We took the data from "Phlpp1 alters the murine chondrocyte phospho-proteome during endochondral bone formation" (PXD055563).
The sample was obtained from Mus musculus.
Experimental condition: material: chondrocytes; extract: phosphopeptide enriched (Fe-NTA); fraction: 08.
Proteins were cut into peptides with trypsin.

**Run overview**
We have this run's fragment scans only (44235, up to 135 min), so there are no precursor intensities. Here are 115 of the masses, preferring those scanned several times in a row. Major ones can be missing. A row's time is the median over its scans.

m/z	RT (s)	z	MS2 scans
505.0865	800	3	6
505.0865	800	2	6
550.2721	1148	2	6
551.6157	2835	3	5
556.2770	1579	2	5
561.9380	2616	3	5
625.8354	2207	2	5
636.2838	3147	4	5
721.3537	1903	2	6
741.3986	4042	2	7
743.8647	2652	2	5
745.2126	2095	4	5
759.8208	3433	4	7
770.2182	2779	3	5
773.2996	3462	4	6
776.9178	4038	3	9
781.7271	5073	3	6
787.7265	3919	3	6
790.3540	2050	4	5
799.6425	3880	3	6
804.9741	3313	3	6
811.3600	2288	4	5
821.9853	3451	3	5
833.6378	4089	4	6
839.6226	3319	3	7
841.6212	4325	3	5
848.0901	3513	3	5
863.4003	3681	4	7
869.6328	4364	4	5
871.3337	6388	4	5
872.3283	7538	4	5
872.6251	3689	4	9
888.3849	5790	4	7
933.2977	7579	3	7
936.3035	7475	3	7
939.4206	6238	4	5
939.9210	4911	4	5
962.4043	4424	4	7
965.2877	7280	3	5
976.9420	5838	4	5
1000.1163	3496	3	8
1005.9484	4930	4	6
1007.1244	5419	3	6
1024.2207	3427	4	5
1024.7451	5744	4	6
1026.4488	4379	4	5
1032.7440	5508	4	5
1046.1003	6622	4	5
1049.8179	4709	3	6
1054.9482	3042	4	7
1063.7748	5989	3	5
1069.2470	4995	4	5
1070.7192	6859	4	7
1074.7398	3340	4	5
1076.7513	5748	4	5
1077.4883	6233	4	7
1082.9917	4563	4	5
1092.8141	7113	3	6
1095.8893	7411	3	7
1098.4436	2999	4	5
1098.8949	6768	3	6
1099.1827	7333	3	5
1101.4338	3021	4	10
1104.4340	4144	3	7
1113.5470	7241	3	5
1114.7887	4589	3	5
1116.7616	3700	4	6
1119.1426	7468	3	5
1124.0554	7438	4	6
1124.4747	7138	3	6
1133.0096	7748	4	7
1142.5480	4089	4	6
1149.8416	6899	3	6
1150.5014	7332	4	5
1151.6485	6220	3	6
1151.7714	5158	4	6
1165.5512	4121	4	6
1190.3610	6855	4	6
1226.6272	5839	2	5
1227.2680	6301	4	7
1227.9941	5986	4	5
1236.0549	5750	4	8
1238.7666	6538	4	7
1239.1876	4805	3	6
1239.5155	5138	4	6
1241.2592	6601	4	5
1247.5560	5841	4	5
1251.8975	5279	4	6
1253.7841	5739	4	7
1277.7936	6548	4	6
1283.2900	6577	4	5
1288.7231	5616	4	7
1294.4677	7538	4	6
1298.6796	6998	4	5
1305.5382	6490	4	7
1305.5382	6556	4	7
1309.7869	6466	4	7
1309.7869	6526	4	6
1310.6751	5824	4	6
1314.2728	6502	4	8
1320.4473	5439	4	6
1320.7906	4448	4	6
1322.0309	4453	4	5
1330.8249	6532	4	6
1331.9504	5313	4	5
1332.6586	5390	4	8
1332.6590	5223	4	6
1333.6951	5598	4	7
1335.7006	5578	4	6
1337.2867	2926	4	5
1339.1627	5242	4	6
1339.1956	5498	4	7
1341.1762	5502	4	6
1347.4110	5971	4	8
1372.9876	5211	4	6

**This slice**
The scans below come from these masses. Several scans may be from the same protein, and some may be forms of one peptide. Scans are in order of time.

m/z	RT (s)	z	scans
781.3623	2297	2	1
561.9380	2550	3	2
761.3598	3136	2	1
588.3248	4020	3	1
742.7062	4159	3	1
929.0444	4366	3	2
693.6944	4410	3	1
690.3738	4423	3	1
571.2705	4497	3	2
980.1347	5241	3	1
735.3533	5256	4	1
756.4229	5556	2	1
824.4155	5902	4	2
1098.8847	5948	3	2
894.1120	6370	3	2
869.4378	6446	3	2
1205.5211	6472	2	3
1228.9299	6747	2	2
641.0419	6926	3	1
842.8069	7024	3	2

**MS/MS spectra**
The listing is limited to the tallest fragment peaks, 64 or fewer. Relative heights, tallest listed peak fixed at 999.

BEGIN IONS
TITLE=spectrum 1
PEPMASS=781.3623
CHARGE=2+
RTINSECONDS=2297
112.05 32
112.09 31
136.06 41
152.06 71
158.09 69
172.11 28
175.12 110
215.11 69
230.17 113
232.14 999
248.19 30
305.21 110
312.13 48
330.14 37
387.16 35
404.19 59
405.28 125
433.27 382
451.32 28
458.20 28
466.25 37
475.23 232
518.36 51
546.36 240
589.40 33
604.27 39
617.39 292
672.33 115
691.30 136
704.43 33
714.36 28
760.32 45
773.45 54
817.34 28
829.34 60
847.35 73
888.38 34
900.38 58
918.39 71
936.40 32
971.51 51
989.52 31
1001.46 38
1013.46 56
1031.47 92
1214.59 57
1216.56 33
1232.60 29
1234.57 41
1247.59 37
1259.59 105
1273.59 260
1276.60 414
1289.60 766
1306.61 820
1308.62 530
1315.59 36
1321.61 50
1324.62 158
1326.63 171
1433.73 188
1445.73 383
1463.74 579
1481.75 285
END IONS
Top candidate: (tmtpro)-QLASS(ph)SEAGDGR, 0.98
Protein: Protein HEG homolog 1 (Heg1, E9Q7X6)
Annotation: y1 at 175.12, y2 at 232.14, y4 at 404.19, y5 at 475.23, y6 at 604.27, y7 at 691.30, b1 at 433.27, b2 at 546.36, b3 at 617.39, b4 at 704.43, y1-NH3 at 158.09, y2-NH3 at 215.11, y3-NH3 at 330.14, y4-NH3 at 387.16, y5-NH3 at 458.20, y8-H3PO4 at 760.32, y9-H3PO4 at 847.35, y10-H3PO4 at 918.39, y11-H3PO4 at 1031.47, b5-H3PO4 at 773.45, b7-H3PO4 at 989.52, b10-H3PO4 at 1232.60, a1 at 405.28, a2 at 518.36, a3 at 589.40, immonium R-NH3 at 112.09, whole tag at 305.21

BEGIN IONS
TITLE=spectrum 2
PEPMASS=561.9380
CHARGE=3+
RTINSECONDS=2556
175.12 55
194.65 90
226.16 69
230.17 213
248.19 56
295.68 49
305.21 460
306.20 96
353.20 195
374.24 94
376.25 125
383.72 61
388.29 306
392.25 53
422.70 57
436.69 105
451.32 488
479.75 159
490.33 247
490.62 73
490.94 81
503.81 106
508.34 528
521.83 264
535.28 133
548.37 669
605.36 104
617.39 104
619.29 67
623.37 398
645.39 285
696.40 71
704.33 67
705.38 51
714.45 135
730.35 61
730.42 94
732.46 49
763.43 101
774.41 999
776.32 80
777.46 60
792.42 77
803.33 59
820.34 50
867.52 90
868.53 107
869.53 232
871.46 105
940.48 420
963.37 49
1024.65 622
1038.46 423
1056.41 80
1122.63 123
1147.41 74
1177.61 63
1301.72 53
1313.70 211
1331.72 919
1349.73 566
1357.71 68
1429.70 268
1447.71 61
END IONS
Top candidate: (tmtpro)-ERDS(ph)PS(ph)PK(tmtpro), 0.99
Protein: Pre-mRNA-splicing factor CWC25 homolog (Cwc25, Q9DBF7)
Annotation: y1 at 451.32, y1++ at 226.16, y2 at 548.37, b2++ at 295.68, b3 at 705.38, b3++ at 353.20, b4++ at 436.69, y3-H3PO4 at 617.39, y4-H3PO4 at 714.45, b4-H3PO4 at 774.41, b5-H3PO4 at 871.46, b6-H3PO4 at 1038.46, whole tag at 305.21

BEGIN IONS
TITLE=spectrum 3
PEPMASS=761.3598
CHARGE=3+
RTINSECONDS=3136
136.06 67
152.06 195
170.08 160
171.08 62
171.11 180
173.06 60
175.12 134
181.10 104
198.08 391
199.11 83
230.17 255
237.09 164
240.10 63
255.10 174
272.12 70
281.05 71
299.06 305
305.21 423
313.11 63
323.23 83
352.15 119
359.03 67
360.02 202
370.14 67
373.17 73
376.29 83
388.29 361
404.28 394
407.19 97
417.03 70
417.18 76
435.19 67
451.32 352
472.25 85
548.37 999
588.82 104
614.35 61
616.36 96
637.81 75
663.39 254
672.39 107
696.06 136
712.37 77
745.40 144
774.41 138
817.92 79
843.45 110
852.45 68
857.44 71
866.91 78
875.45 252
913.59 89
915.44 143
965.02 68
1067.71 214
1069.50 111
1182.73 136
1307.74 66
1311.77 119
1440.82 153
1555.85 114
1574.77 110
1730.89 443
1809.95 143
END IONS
Top candidate: not identified

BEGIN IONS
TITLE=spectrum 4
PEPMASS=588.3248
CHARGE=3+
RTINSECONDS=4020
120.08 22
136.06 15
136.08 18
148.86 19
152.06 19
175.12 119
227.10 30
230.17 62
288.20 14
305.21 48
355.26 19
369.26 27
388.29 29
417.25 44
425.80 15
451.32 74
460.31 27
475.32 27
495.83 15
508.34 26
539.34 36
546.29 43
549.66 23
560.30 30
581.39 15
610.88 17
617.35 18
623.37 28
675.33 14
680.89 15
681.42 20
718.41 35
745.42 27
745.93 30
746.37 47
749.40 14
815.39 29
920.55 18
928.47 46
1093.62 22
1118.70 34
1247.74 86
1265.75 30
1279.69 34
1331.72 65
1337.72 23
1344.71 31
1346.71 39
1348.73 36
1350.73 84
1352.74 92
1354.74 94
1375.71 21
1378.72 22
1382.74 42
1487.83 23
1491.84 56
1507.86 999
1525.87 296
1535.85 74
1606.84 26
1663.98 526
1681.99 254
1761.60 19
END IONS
Top candidate: (tmtpro)-K(tmtpro)LS(ph)AEELER, 0.90
Protein: Pre-mRNA-splicing factor CWC25 homolog (Cwc25, Q9DBF7)
Annotation: y1 at 175.12, y3 at 417.25, y4 at 546.29, y5 at 675.33, y6 at 746.37, b1++ at 369.26, b2++ at 425.80, b6 at 1346.71, y7-H3PO4 at 815.39, y8-H3PO4 at 928.47, b3-H3PO4++ at 460.31, b4-H3PO4++ at 495.83, b7-H3PO4++ at 681.42, whole tag at 305.21

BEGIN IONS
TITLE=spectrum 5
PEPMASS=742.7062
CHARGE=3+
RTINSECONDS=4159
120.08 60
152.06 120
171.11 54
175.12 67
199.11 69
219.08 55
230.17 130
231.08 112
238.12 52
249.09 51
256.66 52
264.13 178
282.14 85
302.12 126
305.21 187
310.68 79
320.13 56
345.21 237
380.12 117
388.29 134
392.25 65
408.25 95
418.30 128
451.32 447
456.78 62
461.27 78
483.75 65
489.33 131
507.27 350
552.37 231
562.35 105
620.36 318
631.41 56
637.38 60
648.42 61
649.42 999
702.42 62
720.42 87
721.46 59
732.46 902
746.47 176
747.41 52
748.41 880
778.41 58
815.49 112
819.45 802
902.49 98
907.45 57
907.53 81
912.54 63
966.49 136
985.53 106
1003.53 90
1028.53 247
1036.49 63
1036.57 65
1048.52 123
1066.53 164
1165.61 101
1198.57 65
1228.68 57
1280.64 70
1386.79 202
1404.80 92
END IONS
Top candidate: (tmtpro)-SDLQAM(ox)TMPTT(ph)PTK(tmtpro), 0.95
Protein: Melanoma-associated antigen D1 (Maged2, Q9ER67)
Annotation: y1 at 451.32, y2 at 552.37, y3 at 649.42, y6 at 1028.53, b1 at 392.25, b2 at 507.27, b3 at 620.36, b4 at 748.41, b5 at 819.45, b6 at 966.49, b8 at 1198.57, y3-H2O at 631.41, y4-H3PO4 at 732.46, b6-CH4SO at 902.49, b7-CH4SO at 1003.53, a4 at 720.42, internal PT-CO at 171.11, internal PT at 199.11, internal AM(ox) at 219.08, internal M(ox)T-H2O at 231.08, internal M(ox)T at 249.09, internal AM(ox)T-H2O at 302.12, internal AM(ox)T at 320.13, internal PTT(ph) at 380.12, whole tag at 305.21

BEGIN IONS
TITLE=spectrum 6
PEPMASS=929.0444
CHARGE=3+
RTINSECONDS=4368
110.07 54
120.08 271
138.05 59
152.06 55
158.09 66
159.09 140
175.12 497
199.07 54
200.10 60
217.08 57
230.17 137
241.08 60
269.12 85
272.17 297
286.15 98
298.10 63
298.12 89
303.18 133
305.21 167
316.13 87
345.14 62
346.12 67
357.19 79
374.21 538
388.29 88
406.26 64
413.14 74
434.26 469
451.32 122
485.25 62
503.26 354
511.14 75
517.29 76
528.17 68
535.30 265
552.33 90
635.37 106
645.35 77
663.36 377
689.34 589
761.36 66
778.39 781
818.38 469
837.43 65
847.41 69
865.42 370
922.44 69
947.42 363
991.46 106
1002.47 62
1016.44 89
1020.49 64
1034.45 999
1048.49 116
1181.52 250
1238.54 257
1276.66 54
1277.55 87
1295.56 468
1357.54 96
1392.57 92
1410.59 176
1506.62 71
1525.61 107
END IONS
Top candidate: (tmtpro)-ETQDSGS(ph)GNDDGGFSEEWEAQR, 0.99
Protein: Presenilin-1 (Psen1, P49769)
Annotation: y1 at 175.12, y2 at 303.18, y3 at 374.21, y4 at 503.26, y5 at 689.34, y6 at 818.38, y7 at 947.42, y8 at 1034.45, y9 at 1181.52, y10 at 1238.54, y11 at 1295.56, y12 at 1410.59, y13 at 1525.61, b1 at 434.26, b2 at 535.30, b3 at 663.36, b4 at 778.39, b5 at 865.42, b6 at 922.44, y1-NH3 at 158.09, y2-NH3 at 286.15, y3-NH3 at 357.19, y4-H2O at 485.25, y8-H2O at 1016.44, b2-H2O at 517.29, b3-H2O at 645.35, b4-NH3 at 761.36, b5-H2O at 847.41, b7-H3PO4 at 991.46, b8-H3PO4 at 1048.49, b10-H3PO4 at 1277.55, b11-H3PO4 at 1392.57, b13-H3PO4 at 1506.62, a1 at 406.26, a3 at 635.37, a5 at 837.43, internal SE-H2O at 199.07, internal AQ at 200.10, internal SE at 217.08, internal EW-H2O at 298.12, internal EW at 316.13, internal TQD at 345.14, internal SEE at 346.12, immonium F at 120.08, immonium W at 159.09, whole tag at 305.21

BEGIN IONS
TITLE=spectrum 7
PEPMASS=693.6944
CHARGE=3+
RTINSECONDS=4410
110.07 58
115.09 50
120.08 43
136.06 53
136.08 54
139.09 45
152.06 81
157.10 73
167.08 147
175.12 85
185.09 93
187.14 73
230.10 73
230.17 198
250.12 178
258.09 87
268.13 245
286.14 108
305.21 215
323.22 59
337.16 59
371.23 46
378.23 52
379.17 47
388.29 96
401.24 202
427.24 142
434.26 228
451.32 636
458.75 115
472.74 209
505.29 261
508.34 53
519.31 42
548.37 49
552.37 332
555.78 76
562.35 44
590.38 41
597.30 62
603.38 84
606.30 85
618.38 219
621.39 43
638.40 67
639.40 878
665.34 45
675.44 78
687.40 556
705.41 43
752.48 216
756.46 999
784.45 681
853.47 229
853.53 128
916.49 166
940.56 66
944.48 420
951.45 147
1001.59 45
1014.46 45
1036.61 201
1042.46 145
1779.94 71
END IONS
Top candidate: (tmtpro)-EALS(ph)PC(cam)PSTISTK(tmtpro), 0.99
Protein: Calmodulin-regulated spectrin-associated protein 2 (Camsap2, Q8C1B1)
Annotation: y1 at 451.32, y2 at 552.37, y3 at 639.40, y4 at 752.48, y5 at 853.53, y6 at 940.56, y7++ at 519.31, b1 at 434.26, b2 at 505.29, b3 at 618.38, b6 at 1042.46, y3-H2O at 621.39, b4-H3PO4 at 687.40, b5-H3PO4 at 784.45, b6-H3PO4 at 944.48, a3 at 590.38, a6 at 1014.46, internal PS-CO at 157.10, internal PS-H2O at 167.08, internal PS at 185.09, internal PC(cam)-CO at 230.10, internal PC(cam) at 258.09, internal PST-H2O at 268.13, internal PST at 286.14, whole tag at 305.21

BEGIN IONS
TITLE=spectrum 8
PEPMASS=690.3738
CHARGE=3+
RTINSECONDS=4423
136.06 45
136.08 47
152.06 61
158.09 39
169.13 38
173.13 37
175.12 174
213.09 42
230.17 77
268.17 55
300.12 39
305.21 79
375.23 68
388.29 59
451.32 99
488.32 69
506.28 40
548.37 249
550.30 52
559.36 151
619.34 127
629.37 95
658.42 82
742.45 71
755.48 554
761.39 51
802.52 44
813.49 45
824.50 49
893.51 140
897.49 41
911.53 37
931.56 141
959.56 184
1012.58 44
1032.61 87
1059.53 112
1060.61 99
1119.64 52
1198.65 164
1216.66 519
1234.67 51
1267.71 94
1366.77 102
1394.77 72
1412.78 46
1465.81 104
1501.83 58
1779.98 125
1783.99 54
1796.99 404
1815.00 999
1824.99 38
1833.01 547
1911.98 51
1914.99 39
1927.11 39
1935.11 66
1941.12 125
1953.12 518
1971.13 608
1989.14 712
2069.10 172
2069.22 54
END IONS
Top candidate: (tmtpro)-RQGLAETSS(ph)PVAISLR, 0.90; (tmtpro)-RQGLAETS(ph)SPVAISLR, 0.10
Localization is not certain.
Protein: Pericentriolar material 1 protein (Pcm1, Q9R0L6)
Annotation for the first candidate: y1 at 175.12, y3 at 375.23, y4 at 488.32, y5 at 559.36, y6 at 658.42, y7 at 755.48, b6 at 959.56, b7 at 1060.61, y1-NH3 at 158.09, y8-H3PO4 at 824.50, y9-H3PO4 at 911.53, y10-H3PO4 at 1012.58, b3-NH3 at 629.37, b4-NH3 at 742.45, b5-NH3 at 813.49, b9-H3PO4 at 1216.66, b11-H3PO4 at 1412.78, a6 at 931.56, a7 at 1032.61, precursor at 2069.10, internal PVA at 268.17, whole tag at 305.21

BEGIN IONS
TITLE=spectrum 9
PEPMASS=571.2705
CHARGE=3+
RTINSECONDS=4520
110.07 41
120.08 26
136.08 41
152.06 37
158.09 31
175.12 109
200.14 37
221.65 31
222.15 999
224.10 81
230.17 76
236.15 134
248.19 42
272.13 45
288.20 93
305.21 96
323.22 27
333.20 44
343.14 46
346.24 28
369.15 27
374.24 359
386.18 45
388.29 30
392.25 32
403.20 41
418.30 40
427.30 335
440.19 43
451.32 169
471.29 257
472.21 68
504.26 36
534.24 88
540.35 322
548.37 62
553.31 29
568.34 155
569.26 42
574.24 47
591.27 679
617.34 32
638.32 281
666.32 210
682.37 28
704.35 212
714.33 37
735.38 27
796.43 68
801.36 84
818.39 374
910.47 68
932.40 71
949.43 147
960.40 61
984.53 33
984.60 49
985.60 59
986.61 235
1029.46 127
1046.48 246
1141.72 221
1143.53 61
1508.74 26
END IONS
Top candidate: (tmtpro)-S(ph)PPPMNLGMNNR, 0.99
Protein: Myocyte-specific enhancer factor 2C (Mef2c, Q8CFN5)
Annotation: y1 at 175.12, y3 at 403.20, y4 at 534.24, y5 at 591.27, y6 at 704.35, y7 at 818.39, y8 at 949.43, y9 at 1046.48, y10 at 1143.53, b1 at 472.21, b2 at 569.26, b3 at 666.32, y1-NH3 at 158.09, y2-NH3 at 272.13, y3-NH3 at 386.18, y5-NH3 at 574.24, y7-NH3 at 801.36, y8-NH3 at 932.40, y9-NH3 at 1029.46, b2-H3PO4 at 471.29, b3-H3PO4 at 568.34, b5-H3PO4 at 796.43, b6-H3PO4 at 910.47, a3 at 638.32, internal PMN at 343.14, internal PPMN at 440.19, whole tag at 305.21

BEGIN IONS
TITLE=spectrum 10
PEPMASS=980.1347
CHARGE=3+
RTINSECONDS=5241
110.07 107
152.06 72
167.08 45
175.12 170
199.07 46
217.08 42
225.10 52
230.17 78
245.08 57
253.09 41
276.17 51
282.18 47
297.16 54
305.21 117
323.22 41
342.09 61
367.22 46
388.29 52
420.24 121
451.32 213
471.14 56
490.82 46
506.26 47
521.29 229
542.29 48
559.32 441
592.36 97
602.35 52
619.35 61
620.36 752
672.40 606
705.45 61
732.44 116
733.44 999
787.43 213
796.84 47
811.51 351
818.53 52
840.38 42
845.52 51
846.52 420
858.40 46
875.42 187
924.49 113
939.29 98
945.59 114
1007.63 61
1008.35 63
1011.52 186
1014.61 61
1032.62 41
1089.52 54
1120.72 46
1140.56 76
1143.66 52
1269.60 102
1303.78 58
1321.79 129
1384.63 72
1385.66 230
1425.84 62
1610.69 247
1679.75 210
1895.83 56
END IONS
Top candidate: (tmtpro)-DTVIIVSEPS(ph)EDEESHDLPSVTR, 0.98
Protein: SWI/SNF-related matrix-associated actin-dependent regulator of chromatin subfamily A containing DEAD/H box 1 (Smarcad1, Q04692)
Annotation: y1 at 175.12, y2 at 276.17, y5 at 559.32, y6 at 672.40, y7 at 787.43, y8 at 924.49, y9 at 1011.52, y9++ at 506.26, y10 at 1140.56, y11 at 1269.60, y12 at 1384.63, b1 at 420.24, b2 at 521.29, b3 at 620.36, b4 at 733.44, b5 at 846.52, b6 at 945.59, b7 at 1032.62, y5-NH3 at 542.29, y15-H3PO4 at 1679.75, y15-H3PO4++ at 840.38, y17-H3PO4 at 1895.83, b3-H2O at 602.35, b7-H2O at 1014.61, b8-H2O at 1143.66, a3 at 592.36, a4 at 705.45, a5 at 818.53, internal SE-H2O at 199.07, internal SE at 217.08, internal SH at 225.10, internal ED at 245.08, internal HD at 253.09, immonium H at 110.07, whole tag at 305.21

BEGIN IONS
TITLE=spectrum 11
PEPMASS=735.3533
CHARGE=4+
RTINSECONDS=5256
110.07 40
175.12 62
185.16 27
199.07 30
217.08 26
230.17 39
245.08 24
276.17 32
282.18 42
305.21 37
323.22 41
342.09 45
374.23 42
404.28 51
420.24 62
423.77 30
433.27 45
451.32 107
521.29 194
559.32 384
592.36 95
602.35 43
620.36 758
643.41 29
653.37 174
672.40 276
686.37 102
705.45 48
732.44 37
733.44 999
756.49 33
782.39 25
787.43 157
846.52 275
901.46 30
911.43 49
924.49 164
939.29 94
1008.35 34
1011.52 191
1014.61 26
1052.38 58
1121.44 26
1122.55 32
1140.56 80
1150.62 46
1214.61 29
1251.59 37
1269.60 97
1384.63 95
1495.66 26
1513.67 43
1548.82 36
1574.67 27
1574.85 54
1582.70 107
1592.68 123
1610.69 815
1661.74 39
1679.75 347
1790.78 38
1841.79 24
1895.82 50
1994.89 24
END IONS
The same neutral mass as scan 10, in a different charge state and at about the same time. Recurring here: that scan's y5, y6, y7, y8, y9, y10, y11 and y12.
Top candidate: (tmtpro)-DTVIIVSEPS(ph)EDEESHDLPSVTR, 0.95; (tmtpro)-DTVIIVS(ph)EPSEDEESHDLPSVTR, 0.05
Localization is not certain.
Protein: SWI/SNF-related matrix-associated actin-dependent regulator of chromatin subfamily A containing DEAD/H box 1 (Smarcad1, Q04692)
Annotation for the first candidate: y1 at 175.12, y2 at 276.17, y5 at 559.32, y6 at 672.40, y7 at 787.43, y8 at 924.49, y9 at 1011.52, y10 at 1140.56, y11 at 1269.60, y12 at 1384.63, y13 at 1513.67, b1 at 420.24, b2 at 521.29, b3 at 620.36, b4 at 733.44, b5 at 846.52, y10-H2O at 1122.55, y11-H2O at 1251.59, y13-H2O at 1495.66, y14-H3PO4 at 1582.70, y15-H3PO4 at 1679.75, y17-H3PO4 at 1895.82, y18-H3PO4 at 1994.89, b3-H2O at 602.35, b7-H2O at 1014.61, a3 at 592.36, a4 at 705.45, internal SE-H2O at 199.07, internal SE at 217.08, internal ED at 245.08, immonium H at 110.07, whole tag at 305.21

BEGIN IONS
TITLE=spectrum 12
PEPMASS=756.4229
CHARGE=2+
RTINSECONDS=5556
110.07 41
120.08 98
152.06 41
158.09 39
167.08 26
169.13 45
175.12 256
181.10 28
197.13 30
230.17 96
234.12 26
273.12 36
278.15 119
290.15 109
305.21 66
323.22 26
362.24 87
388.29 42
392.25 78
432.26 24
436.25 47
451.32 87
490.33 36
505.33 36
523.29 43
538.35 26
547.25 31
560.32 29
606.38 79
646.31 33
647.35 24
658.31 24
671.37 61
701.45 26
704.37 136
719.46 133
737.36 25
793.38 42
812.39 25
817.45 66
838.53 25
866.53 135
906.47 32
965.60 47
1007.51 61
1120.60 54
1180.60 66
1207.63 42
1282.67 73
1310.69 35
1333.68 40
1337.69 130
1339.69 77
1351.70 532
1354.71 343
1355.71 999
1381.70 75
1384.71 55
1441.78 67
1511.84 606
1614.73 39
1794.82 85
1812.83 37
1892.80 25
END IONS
Top candidate: (tmtpro)-SITLFVQEDR, 0.99
Protein: Thrombospondin-1 (Thbs1, P35441)
Annotation: y1 at 175.12, y2 at 290.15, y4 at 547.25, y5 at 646.31, y6 at 793.38, y7 at 906.47, y8 at 1007.51, y9 at 1120.60, b1 at 392.25, b2 at 505.33, b3 at 606.38, b4 at 719.46, b5 at 866.53, b6 at 965.60, y1-NH3 at 158.09, y2-NH3 at 273.12, b4-H2O at 701.45, a5 at 838.53, precursor at 1511.84, immonium F at 120.08, whole tag at 305.21

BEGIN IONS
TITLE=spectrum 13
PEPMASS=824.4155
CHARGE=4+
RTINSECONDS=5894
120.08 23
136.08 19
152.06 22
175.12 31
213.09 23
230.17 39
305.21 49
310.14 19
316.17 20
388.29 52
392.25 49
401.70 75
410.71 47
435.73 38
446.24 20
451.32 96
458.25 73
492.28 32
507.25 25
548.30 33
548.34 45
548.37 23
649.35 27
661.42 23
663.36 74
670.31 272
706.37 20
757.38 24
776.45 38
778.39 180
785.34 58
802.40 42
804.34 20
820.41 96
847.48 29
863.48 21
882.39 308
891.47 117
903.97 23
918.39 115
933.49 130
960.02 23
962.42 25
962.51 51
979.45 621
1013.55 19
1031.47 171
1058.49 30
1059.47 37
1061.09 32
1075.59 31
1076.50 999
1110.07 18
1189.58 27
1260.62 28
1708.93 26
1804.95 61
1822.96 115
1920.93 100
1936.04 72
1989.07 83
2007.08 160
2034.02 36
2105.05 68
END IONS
Top candidate: (tmtpro)-SS(ph)STGNLLDK(tmtpro)DDLALPPPDYGTSSR, 0.45; (tmtpro)-SSS(ph)TGNLLDK(tmtpro)DDLALPPPDYGTSSR, 0.40; (tmtpro)-SSST(ph)GNLLDK(tmtpro)DDLALPPPDYGTSSR, 0.10
Localization is not certain.
Protein: BAR/IMD domain-containing adapter protein 2 (Baiap2, Q8BKX1)
Annotation for the first candidate: y1 at 175.12, y5 at 507.25, y6 at 670.31, y7 at 785.34, y8 at 882.39, y9 at 979.45, y10 at 1076.50, y11 at 1189.58, y12 at 1260.62, b1 at 392.25, b5 at 804.34, b6 at 918.39, b7 at 1031.47, b11++ at 903.97, b15++ at 1110.07, y9-NH3 at 962.42, y10-H2O at 1058.49, y10-NH3 at 1059.47, b3-H3PO4 at 548.30, b4-H3PO4 at 649.35, b5-H3PO4 at 706.37, b6-H3PO4 at 820.41, b7-H3PO4 at 933.49, b11-H3PO4 at 1708.93, b15-H3PO4++ at 1061.09, internal PD at 213.09, internal PPD at 310.14, internal DK(tmtpro) at 548.34, internal LDK(tmtpro) at 661.42, internal DK(tmtpro)D at 663.36, internal LDK(tmtpro)D at 776.45, internal DK(tmtpro)DD at 778.39, immonium Y at 136.08, whole tag at 305.21

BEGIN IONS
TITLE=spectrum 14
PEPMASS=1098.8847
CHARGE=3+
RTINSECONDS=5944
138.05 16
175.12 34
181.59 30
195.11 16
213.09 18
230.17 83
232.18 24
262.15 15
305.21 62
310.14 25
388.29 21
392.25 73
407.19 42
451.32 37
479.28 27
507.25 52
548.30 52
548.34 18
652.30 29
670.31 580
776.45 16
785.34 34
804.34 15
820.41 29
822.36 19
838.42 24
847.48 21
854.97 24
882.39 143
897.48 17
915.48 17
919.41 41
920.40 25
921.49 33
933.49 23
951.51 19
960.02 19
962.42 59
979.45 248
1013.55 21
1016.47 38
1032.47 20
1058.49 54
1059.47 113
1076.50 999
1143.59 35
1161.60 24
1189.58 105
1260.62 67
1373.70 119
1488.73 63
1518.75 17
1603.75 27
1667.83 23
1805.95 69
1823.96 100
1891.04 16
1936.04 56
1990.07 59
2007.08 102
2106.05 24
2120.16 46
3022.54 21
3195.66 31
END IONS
Top candidate: (tmtpro)-SSS(ph)TGNLLDK(tmtpro)DDLALPPPDYGTSSR, 0.85; (tmtpro)-SSST(ph)GNLLDK(tmtpro)DDLALPPPDYGTSSR, 0.10
Localization is not certain.
Protein: BAR/IMD domain-containing adapter protein 2 (Baiap2, Q8BKX1)
Annotation for the first candidate: y1 at 175.12, y2 at 262.15, y5 at 507.25, y6 at 670.31, y7 at 785.34, y8 at 882.39, y9 at 979.45, y10 at 1076.50, y11 at 1189.58, y12 at 1260.62, y13 at 1373.70, y14 at 1488.73, y15 at 1603.75, b1 at 392.25, b2 at 479.28, b5 at 804.34, b14 at 2106.05, y6-H2O at 652.30, y9-NH3 at 962.42, y10-H2O at 1058.49, y10-NH3 at 1059.47, b3-H3PO4 at 548.30, b6-H3PO4 at 820.41, b7-H3PO4 at 933.49, b9-H3PO4 at 1161.60, b11-H3PO4++ at 854.97, b12-H3PO4 at 1823.96, b24-H3PO4 at 3022.54, internal PP at 195.11, internal PD at 213.09, internal PPD at 310.14, internal PPPD at 407.19, internal DK(tmtpro) at 548.34, internal LDK(tmtpro)D at 776.45, whole tag at 305.21

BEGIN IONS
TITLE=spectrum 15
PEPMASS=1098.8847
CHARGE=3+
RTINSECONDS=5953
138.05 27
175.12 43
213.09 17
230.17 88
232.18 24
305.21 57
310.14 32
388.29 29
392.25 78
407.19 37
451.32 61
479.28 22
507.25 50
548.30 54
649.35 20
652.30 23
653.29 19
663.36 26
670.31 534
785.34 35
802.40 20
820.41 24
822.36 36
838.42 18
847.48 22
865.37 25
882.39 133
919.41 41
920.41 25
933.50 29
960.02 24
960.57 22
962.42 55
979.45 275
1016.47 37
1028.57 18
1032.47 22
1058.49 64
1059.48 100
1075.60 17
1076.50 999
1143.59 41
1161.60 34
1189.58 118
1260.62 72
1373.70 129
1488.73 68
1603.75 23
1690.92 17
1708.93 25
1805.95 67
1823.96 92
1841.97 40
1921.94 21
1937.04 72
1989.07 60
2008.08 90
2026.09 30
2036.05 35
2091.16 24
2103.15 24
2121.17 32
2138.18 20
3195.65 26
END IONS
The same precursor as scan 14 and at about the same time. The peaks in common include that scan's y8, y9, y10, y11, y12, y13, y14 and y15.
Top candidate: (tmtpro)-SSS(ph)TGNLLDK(tmtpro)DDLALPPPDYGTSSR, 0.85; (tmtpro)-SSST(ph)GNLLDK(tmtpro)DDLALPPPDYGTSSR, 0.15
Localization is not certain.
Protein: BAR/IMD domain-containing adapter protein 2 (Baiap2, Q8BKX1)
Annotation for the first candidate: y1 at 175.12, y5 at 507.25, y6 at 670.31, y7 at 785.34, y8 at 882.39, y9 at 979.45, y10 at 1076.50, y11 at 1189.58, y12 at 1260.62, y13 at 1373.70, y14 at 1488.73, y15 at 1603.75, y16 at 2036.05, b1 at 392.25, b2 at 479.28, b12 at 1921.94, y6-H2O at 652.30, y6-NH3 at 653.29, y8-NH3 at 865.37, y9-NH3 at 962.42, y10-H2O at 1058.49, y10-NH3 at 1059.48, b3-H3PO4 at 548.30, b4-H3PO4 at 649.35, b6-H3PO4 at 820.41, b7-H3PO4 at 933.50, b9-H3PO4 at 1161.60, b11-H3PO4 at 1708.93, b12-H3PO4 at 1823.96, b13-H3PO4 at 1937.04, b14-H3PO4 at 2008.08, b15-H3PO4 at 2121.17, internal PD at 213.09, internal PPD at 310.14, internal PPPD at 407.19, internal DK(tmtpro)D at 663.36, whole tag at 305.21

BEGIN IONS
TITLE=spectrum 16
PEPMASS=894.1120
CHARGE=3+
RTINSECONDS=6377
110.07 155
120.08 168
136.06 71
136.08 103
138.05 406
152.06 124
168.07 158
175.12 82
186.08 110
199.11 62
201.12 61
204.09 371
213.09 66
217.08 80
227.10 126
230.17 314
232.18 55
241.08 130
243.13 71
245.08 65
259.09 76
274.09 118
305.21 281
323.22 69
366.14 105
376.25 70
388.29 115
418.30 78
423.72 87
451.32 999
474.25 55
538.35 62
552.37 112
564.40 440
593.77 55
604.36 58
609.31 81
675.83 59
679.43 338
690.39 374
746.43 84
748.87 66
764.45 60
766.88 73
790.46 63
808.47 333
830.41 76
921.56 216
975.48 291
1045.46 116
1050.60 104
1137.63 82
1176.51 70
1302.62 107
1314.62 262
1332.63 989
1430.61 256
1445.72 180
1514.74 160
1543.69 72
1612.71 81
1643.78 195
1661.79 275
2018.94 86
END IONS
Top candidate: (tmtpro)-RNDSS(ph)ELEDLSELEDLK(tmtpro), 0.80; (tmtpro)-RNDS(ph)SELEDLSELEDLK(tmtpro), 0.15
Localization is not certain.
Protein: SWI/SNF-related matrix-associated actin-dependent regulator of chromatin subfamily A containing DEAD/H box 1 (Smarcad1, Q04692)
Annotation for the first candidate: y1 at 451.32, y2 at 564.40, y3 at 679.43, y4 at 808.47, y5 at 921.56, y6 at 1050.60, y7 at 1137.63, b3 at 690.39, b7++ at 593.77, b9 at 1430.61, b10 at 1543.69, y4-H2O at 790.46, b5-H3PO4++ at 423.72, b6-H3PO4 at 975.48, b8-H3PO4++ at 609.31, b9-H3PO4 at 1332.63, b10-H3PO4 at 1445.72, b11-H2O at 1612.71, b11-H3PO4++ at 766.88, b12-H3PO4 at 1661.79, b15-H3PO4 at 2018.94, internal LS at 201.12, internal SE at 217.08, internal EL at 243.13, internal ED at 245.08, whole tag at 305.21

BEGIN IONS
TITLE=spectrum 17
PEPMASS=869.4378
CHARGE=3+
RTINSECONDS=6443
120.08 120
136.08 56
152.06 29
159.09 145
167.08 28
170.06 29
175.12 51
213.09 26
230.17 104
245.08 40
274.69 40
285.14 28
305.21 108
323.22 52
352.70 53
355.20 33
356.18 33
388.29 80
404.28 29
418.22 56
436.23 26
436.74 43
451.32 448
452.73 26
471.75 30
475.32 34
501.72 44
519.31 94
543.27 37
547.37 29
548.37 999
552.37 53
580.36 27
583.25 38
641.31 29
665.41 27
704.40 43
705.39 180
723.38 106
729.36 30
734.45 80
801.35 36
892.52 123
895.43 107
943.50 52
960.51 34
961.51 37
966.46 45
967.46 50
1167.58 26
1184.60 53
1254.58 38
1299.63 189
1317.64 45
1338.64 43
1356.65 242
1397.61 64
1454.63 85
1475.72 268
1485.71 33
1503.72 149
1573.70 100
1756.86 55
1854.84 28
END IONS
Top candidate: (tmtpro)-RSSS(ph)MSYVDGFIGTWPK(tmtpro), 0.55; (tmtpro)-RSS(ph)SMSYVDGFIGTWPK(tmtpro), 0.25; (tmtpro)-RS(ph)SSMSYVDGFIGTWPK(tmtpro), 0.20
Localization is not certain.
Protein: Calmodulin-regulated spectrin-associated protein 2 (Camsap2, Q8C1B1)
Annotation for the first candidate: y1 at 451.32, y2 at 548.37, y2++ at 274.69, y3 at 734.45, y5 at 892.52, b9 at 1397.61, b10 at 1454.63, b11++ at 801.35, b4-H3PO4 at 704.40, b4-H3PO4++ at 352.70, b5-H3PO4++ at 418.22, b6-H2O++ at 501.72, b7-H3PO4++ at 543.27, b7-H2O++ at 583.25, b8-H3PO4 at 1184.60, b9-H3PO4 at 1299.63, b10-H3PO4 at 1356.65, b11-H3PO4 at 1503.72, b14-H2O at 1854.84, immonium F at 120.08, immonium Y at 136.08, immonium W at 159.09, whole tag at 305.21

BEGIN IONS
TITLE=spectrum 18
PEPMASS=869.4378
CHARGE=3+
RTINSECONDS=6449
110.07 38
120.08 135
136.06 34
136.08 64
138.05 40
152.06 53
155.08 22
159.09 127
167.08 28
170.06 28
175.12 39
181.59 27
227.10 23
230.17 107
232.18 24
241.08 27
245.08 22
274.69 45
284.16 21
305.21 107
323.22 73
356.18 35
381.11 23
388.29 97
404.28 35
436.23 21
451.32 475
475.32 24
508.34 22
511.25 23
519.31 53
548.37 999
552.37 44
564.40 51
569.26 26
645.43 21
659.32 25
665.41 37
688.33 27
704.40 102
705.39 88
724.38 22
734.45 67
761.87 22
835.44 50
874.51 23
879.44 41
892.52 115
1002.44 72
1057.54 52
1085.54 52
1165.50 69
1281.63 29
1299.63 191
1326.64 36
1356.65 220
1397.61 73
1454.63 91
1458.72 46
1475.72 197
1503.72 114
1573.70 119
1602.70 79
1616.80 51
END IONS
Top candidate: (tmtpro)-RSSS(ph)MSYVDGFIGTWPK(tmtpro), 0.45; (tmtpro)-RSS(ph)SMSYVDGFIGTWPK(tmtpro), 0.25; (tmtpro)-RS(ph)SSMSYVDGFIGTWPK(tmtpro), 0.20; (tmtpro)-RSSSMS(ph)YVDGFIGTWPK(tmtpro), 0.05
Localization is not certain.
Protein: Calmodulin-regulated spectrin-associated protein 2 (Camsap2, Q8C1B1)
Annotation for the first candidate: y1 at 451.32, y2 at 548.37, y2++ at 274.69, y3 at 734.45, y5 at 892.52, b9 at 1397.61, b10 at 1454.63, y5-H2O at 874.51, b4-H3PO4 at 704.40, b5-H3PO4 at 835.44, b6-H2O at 1002.44, b7-H3PO4 at 1085.54, b7-H2O at 1165.50, b9-H3PO4 at 1299.63, b10-H3PO4 at 1356.65, b11-H3PO4 at 1503.72, b12-H3PO4 at 1616.80, immonium F at 120.08, immonium Y at 136.08, immonium W at 159.09, whole tag at 305.21

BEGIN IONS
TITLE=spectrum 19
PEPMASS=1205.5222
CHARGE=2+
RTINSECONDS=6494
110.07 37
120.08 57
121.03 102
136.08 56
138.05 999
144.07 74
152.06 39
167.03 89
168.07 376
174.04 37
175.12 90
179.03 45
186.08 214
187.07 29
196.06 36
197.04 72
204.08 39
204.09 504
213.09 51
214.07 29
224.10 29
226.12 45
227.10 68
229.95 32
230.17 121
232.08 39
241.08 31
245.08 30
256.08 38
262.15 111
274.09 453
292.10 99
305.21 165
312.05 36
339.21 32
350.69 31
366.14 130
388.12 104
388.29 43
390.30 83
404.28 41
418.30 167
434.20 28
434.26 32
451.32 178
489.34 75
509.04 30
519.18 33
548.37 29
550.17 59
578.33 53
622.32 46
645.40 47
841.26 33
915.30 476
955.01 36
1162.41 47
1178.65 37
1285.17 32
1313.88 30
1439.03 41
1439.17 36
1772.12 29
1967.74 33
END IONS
Top candidate: no reliable match

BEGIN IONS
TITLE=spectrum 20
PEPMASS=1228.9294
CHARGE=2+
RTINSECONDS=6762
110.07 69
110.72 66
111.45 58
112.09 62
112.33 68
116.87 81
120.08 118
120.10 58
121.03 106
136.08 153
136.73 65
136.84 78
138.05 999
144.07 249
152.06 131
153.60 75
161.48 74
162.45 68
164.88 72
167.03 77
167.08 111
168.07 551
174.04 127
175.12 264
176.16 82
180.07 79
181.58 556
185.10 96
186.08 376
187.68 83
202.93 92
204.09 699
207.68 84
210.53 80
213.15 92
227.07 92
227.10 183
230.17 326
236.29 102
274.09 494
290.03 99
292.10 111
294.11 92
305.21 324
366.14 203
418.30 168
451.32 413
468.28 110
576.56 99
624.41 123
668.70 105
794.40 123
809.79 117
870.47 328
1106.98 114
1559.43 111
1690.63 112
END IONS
Top candidate: none found

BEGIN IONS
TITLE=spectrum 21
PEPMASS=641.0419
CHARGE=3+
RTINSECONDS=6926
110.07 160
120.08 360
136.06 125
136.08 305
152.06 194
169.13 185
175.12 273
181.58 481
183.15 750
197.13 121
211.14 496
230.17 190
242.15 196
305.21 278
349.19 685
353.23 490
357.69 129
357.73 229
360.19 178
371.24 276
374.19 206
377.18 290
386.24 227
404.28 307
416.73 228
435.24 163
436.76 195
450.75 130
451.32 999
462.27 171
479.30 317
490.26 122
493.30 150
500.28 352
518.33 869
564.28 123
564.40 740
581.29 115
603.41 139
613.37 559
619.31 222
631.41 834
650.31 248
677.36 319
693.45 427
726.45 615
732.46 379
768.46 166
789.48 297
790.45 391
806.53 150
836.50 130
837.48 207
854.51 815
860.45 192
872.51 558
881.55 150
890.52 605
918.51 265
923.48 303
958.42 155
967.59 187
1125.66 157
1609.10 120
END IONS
Top candidate: (tmtpro)-VNLTGTIQLLEIM(ox)R, 0.99
Protein: UDP-glucose 4-epimerase (Gale, Q8R059)
Annotation: y1 at 175.12, y3 at 435.24, y4 at 564.28, y5 at 677.36, y6 at 790.45, y7 at 918.51, b1 at 404.28, b2 at 518.33, b3 at 631.41, b4 at 732.46, b5 at 789.48, b6 at 890.52, y3-CH4SO at 371.24, y4-CH4SO at 500.28, y5-CH4SO at 613.37, y6-CH4SO at 726.45, y7-CH4SO at 854.51, y7-H2O++ at 450.75, y8-CH4SO at 967.59, y10-CH4SO at 1125.66, b6-H2O at 872.51, a3 at 603.41, whole tag at 305.21

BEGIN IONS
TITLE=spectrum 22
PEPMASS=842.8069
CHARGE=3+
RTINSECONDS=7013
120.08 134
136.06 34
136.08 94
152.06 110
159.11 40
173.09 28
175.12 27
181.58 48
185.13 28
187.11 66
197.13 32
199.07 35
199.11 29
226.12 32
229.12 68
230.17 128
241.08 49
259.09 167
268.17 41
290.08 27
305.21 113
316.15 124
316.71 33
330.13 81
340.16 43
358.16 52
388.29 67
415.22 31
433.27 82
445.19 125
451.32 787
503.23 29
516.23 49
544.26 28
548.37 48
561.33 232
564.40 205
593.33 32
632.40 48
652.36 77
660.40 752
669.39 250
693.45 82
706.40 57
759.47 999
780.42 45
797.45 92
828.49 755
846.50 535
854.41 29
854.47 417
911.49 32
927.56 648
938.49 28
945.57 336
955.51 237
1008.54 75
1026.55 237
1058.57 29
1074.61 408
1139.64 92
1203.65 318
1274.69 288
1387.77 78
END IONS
Top candidate: (tmtpro)-QQVVSVEEALLATGQW(diox)K(tmtpro), 0.90
Protein: Thrombospondin-1 (Thbs1, P35441)
Annotation: y1 at 451.32, y2 at 669.39, y3 at 797.45, y4 at 854.47, y5 at 955.51, y6 at 1026.55, y7 at 1139.64, b1 at 433.27, b2 at 561.33, b3 at 660.40, b4 at 759.47, b5 at 846.50, b6 at 945.57, b7 at 1074.61, b8 at 1203.65, b9 at 1274.69, b10 at 1387.77, y2-NH3 at 652.36, y3-NH3 at 780.42, y5-NH3 at 938.49, y6-H2O at 1008.54, b5-H2O at 828.49, b6-H2O at 927.56, a3 at 632.40, internal VS-CO at 159.11, internal AT at 173.09, internal AL at 185.13, internal VS at 187.11, internal VE at 229.12, internal EE-H2O at 241.08, internal EE at 259.09, internal SVE at 316.15, internal EEA at 330.13, internal VEE at 358.16, internal VSVE at 415.22, internal SVEE at 445.19, whole tag at 305.21

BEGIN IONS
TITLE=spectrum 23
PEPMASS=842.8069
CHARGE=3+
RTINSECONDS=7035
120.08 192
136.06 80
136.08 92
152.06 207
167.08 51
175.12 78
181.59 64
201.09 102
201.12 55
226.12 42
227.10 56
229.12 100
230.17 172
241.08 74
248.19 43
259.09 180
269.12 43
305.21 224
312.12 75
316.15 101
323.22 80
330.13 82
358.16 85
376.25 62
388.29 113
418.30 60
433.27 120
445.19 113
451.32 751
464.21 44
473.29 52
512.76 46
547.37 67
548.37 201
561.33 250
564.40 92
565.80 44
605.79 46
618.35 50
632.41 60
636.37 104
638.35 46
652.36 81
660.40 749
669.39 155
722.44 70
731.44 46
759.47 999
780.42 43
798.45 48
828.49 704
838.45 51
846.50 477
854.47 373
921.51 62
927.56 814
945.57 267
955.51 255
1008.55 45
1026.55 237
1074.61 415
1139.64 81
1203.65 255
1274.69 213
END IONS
Same precursor as scan 22 and at about the same time. Shared peaks include that scan's b8, b9, y1, y2, y4, y5, y6 and y7.
Top candidate: (tmtpro)-QQVVSVEEALLATGQW(diox)K(tmtpro), 0.90
Protein: Thrombospondin-1 (Thbs1, P35441)
Annotation: y1 at 451.32, y2 at 669.39, y4 at 854.47, y5 at 955.51, y6 at 1026.55, y7 at 1139.64, b1 at 433.27, b2 at 561.33, b3 at 660.40, b4 at 759.47, b5 at 846.50, b6 at 945.57, b7 at 1074.61, b8 at 1203.65, b9 at 1274.69, y2-NH3 at 652.36, y3-NH3 at 780.42, y6-H2O at 1008.55, y8-NH3++ at 618.35, b5-H2O at 828.49, b6-H2O at 927.56, a3 at 632.41, internal EA at 201.09, internal VE-CO at 201.12, internal VE at 229.12, internal EE-H2O at 241.08, internal EE at 259.09, internal EEA-H2O at 312.12, internal SVE at 316.15, internal EEA at 330.13, internal VEE at 358.16, internal SVEE at 445.19, whole tag at 305.21

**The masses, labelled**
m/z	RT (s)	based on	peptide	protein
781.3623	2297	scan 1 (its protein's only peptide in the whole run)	(tmtpro)-QLASS(ph)SEAGDGR	Heg1 (rests on one peptide)
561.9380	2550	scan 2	(tmtpro)-ERDS(ph)PS(ph)PK(tmtpro)	Cwc25
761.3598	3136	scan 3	unassigned	-
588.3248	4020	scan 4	(tmtpro)-K(tmtpro)LS(ph)AEELER	Cwc25
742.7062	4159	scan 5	(tmtpro)-SDLQAM(ox)TMPTT(ph)PTK(tmtpro)	Maged2
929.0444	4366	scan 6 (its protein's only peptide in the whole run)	(tmtpro)-ETQDSGS(ph)GNDDGGFSEEWEAQR	Psen1 (rests on one peptide)
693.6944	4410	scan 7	(tmtpro)-EALS(ph)PC(cam)PSTISTK(tmtpro)	Camsap2
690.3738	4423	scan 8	(tmtpro)-RQGLAETSS(ph)PVAISLR (site uncertain)	Pcm1
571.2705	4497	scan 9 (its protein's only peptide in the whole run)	(tmtpro)-S(ph)PPPMNLGMNNR	Mef2c (rests on one peptide)
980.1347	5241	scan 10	(tmtpro)-DTVIIVSEPS(ph)EDEESHDLPSVTR	Smarcad1
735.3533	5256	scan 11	(tmtpro)-DTVIIVSEPS(ph)EDEESHDLPSVTR (site uncertain)	Smarcad1
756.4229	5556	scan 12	(tmtpro)-SITLFVQEDR	Thbs1
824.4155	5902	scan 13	(tmtpro)-SS(ph)STGNLLDK(tmtpro)DDLALPPPDYGTSSR (site uncertain)	Baiap2
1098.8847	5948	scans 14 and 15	(tmtpro)-SSS(ph)TGNLLDK(tmtpro)DDLALPPPDYGTSSR (site uncertain)	Baiap2
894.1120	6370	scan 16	(tmtpro)-RNDSS(ph)ELEDLSELEDLK(tmtpro) (site uncertain)	Smarcad1
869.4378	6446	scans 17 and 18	(tmtpro)-RSSS(ph)MSYVDGFIGTWPK(tmtpro) (site uncertain)	Camsap2
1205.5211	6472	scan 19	unassigned	-
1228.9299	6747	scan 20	unassigned	-
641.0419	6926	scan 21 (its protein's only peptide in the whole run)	(tmtpro)-VNLTGTIQLLEIM(ox)R	Gale (rests on one peptide)
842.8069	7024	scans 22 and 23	(tmtpro)-QQVVSVEEALLATGQW(diox)K(tmtpro)	Thbs1

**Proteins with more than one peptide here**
- Scans 2 and 4: 2 peptides of Pre-mRNA-splicing factor CWC25 homolog (Cwc25, Q9DBF7). These scans cover residues 304-311 and 326-334 of its 416 residues.
- Scans 7, 17 and 18: 2 peptides of Calmodulin-regulated spectrin-associated protein 2 (Camsap2, Q8C1B1). These scans cover residues 388-404 and 644-656 of its 1461 residues.
- Scans 10, 11 and 16: 2 peptides of SWI/SNF-related matrix-associated actin-dependent regulator of chromatin subfamily A containing DEAD/H box 1 (Smarcad1, Q04692). These scans cover residues 118-157 of its 1021 residues.
- Scans 12, 22 and 23: 2 peptides of Thrombospondin-1 (Thbs1, P35441). These scans cover residues 138-164 of its 1170 residues.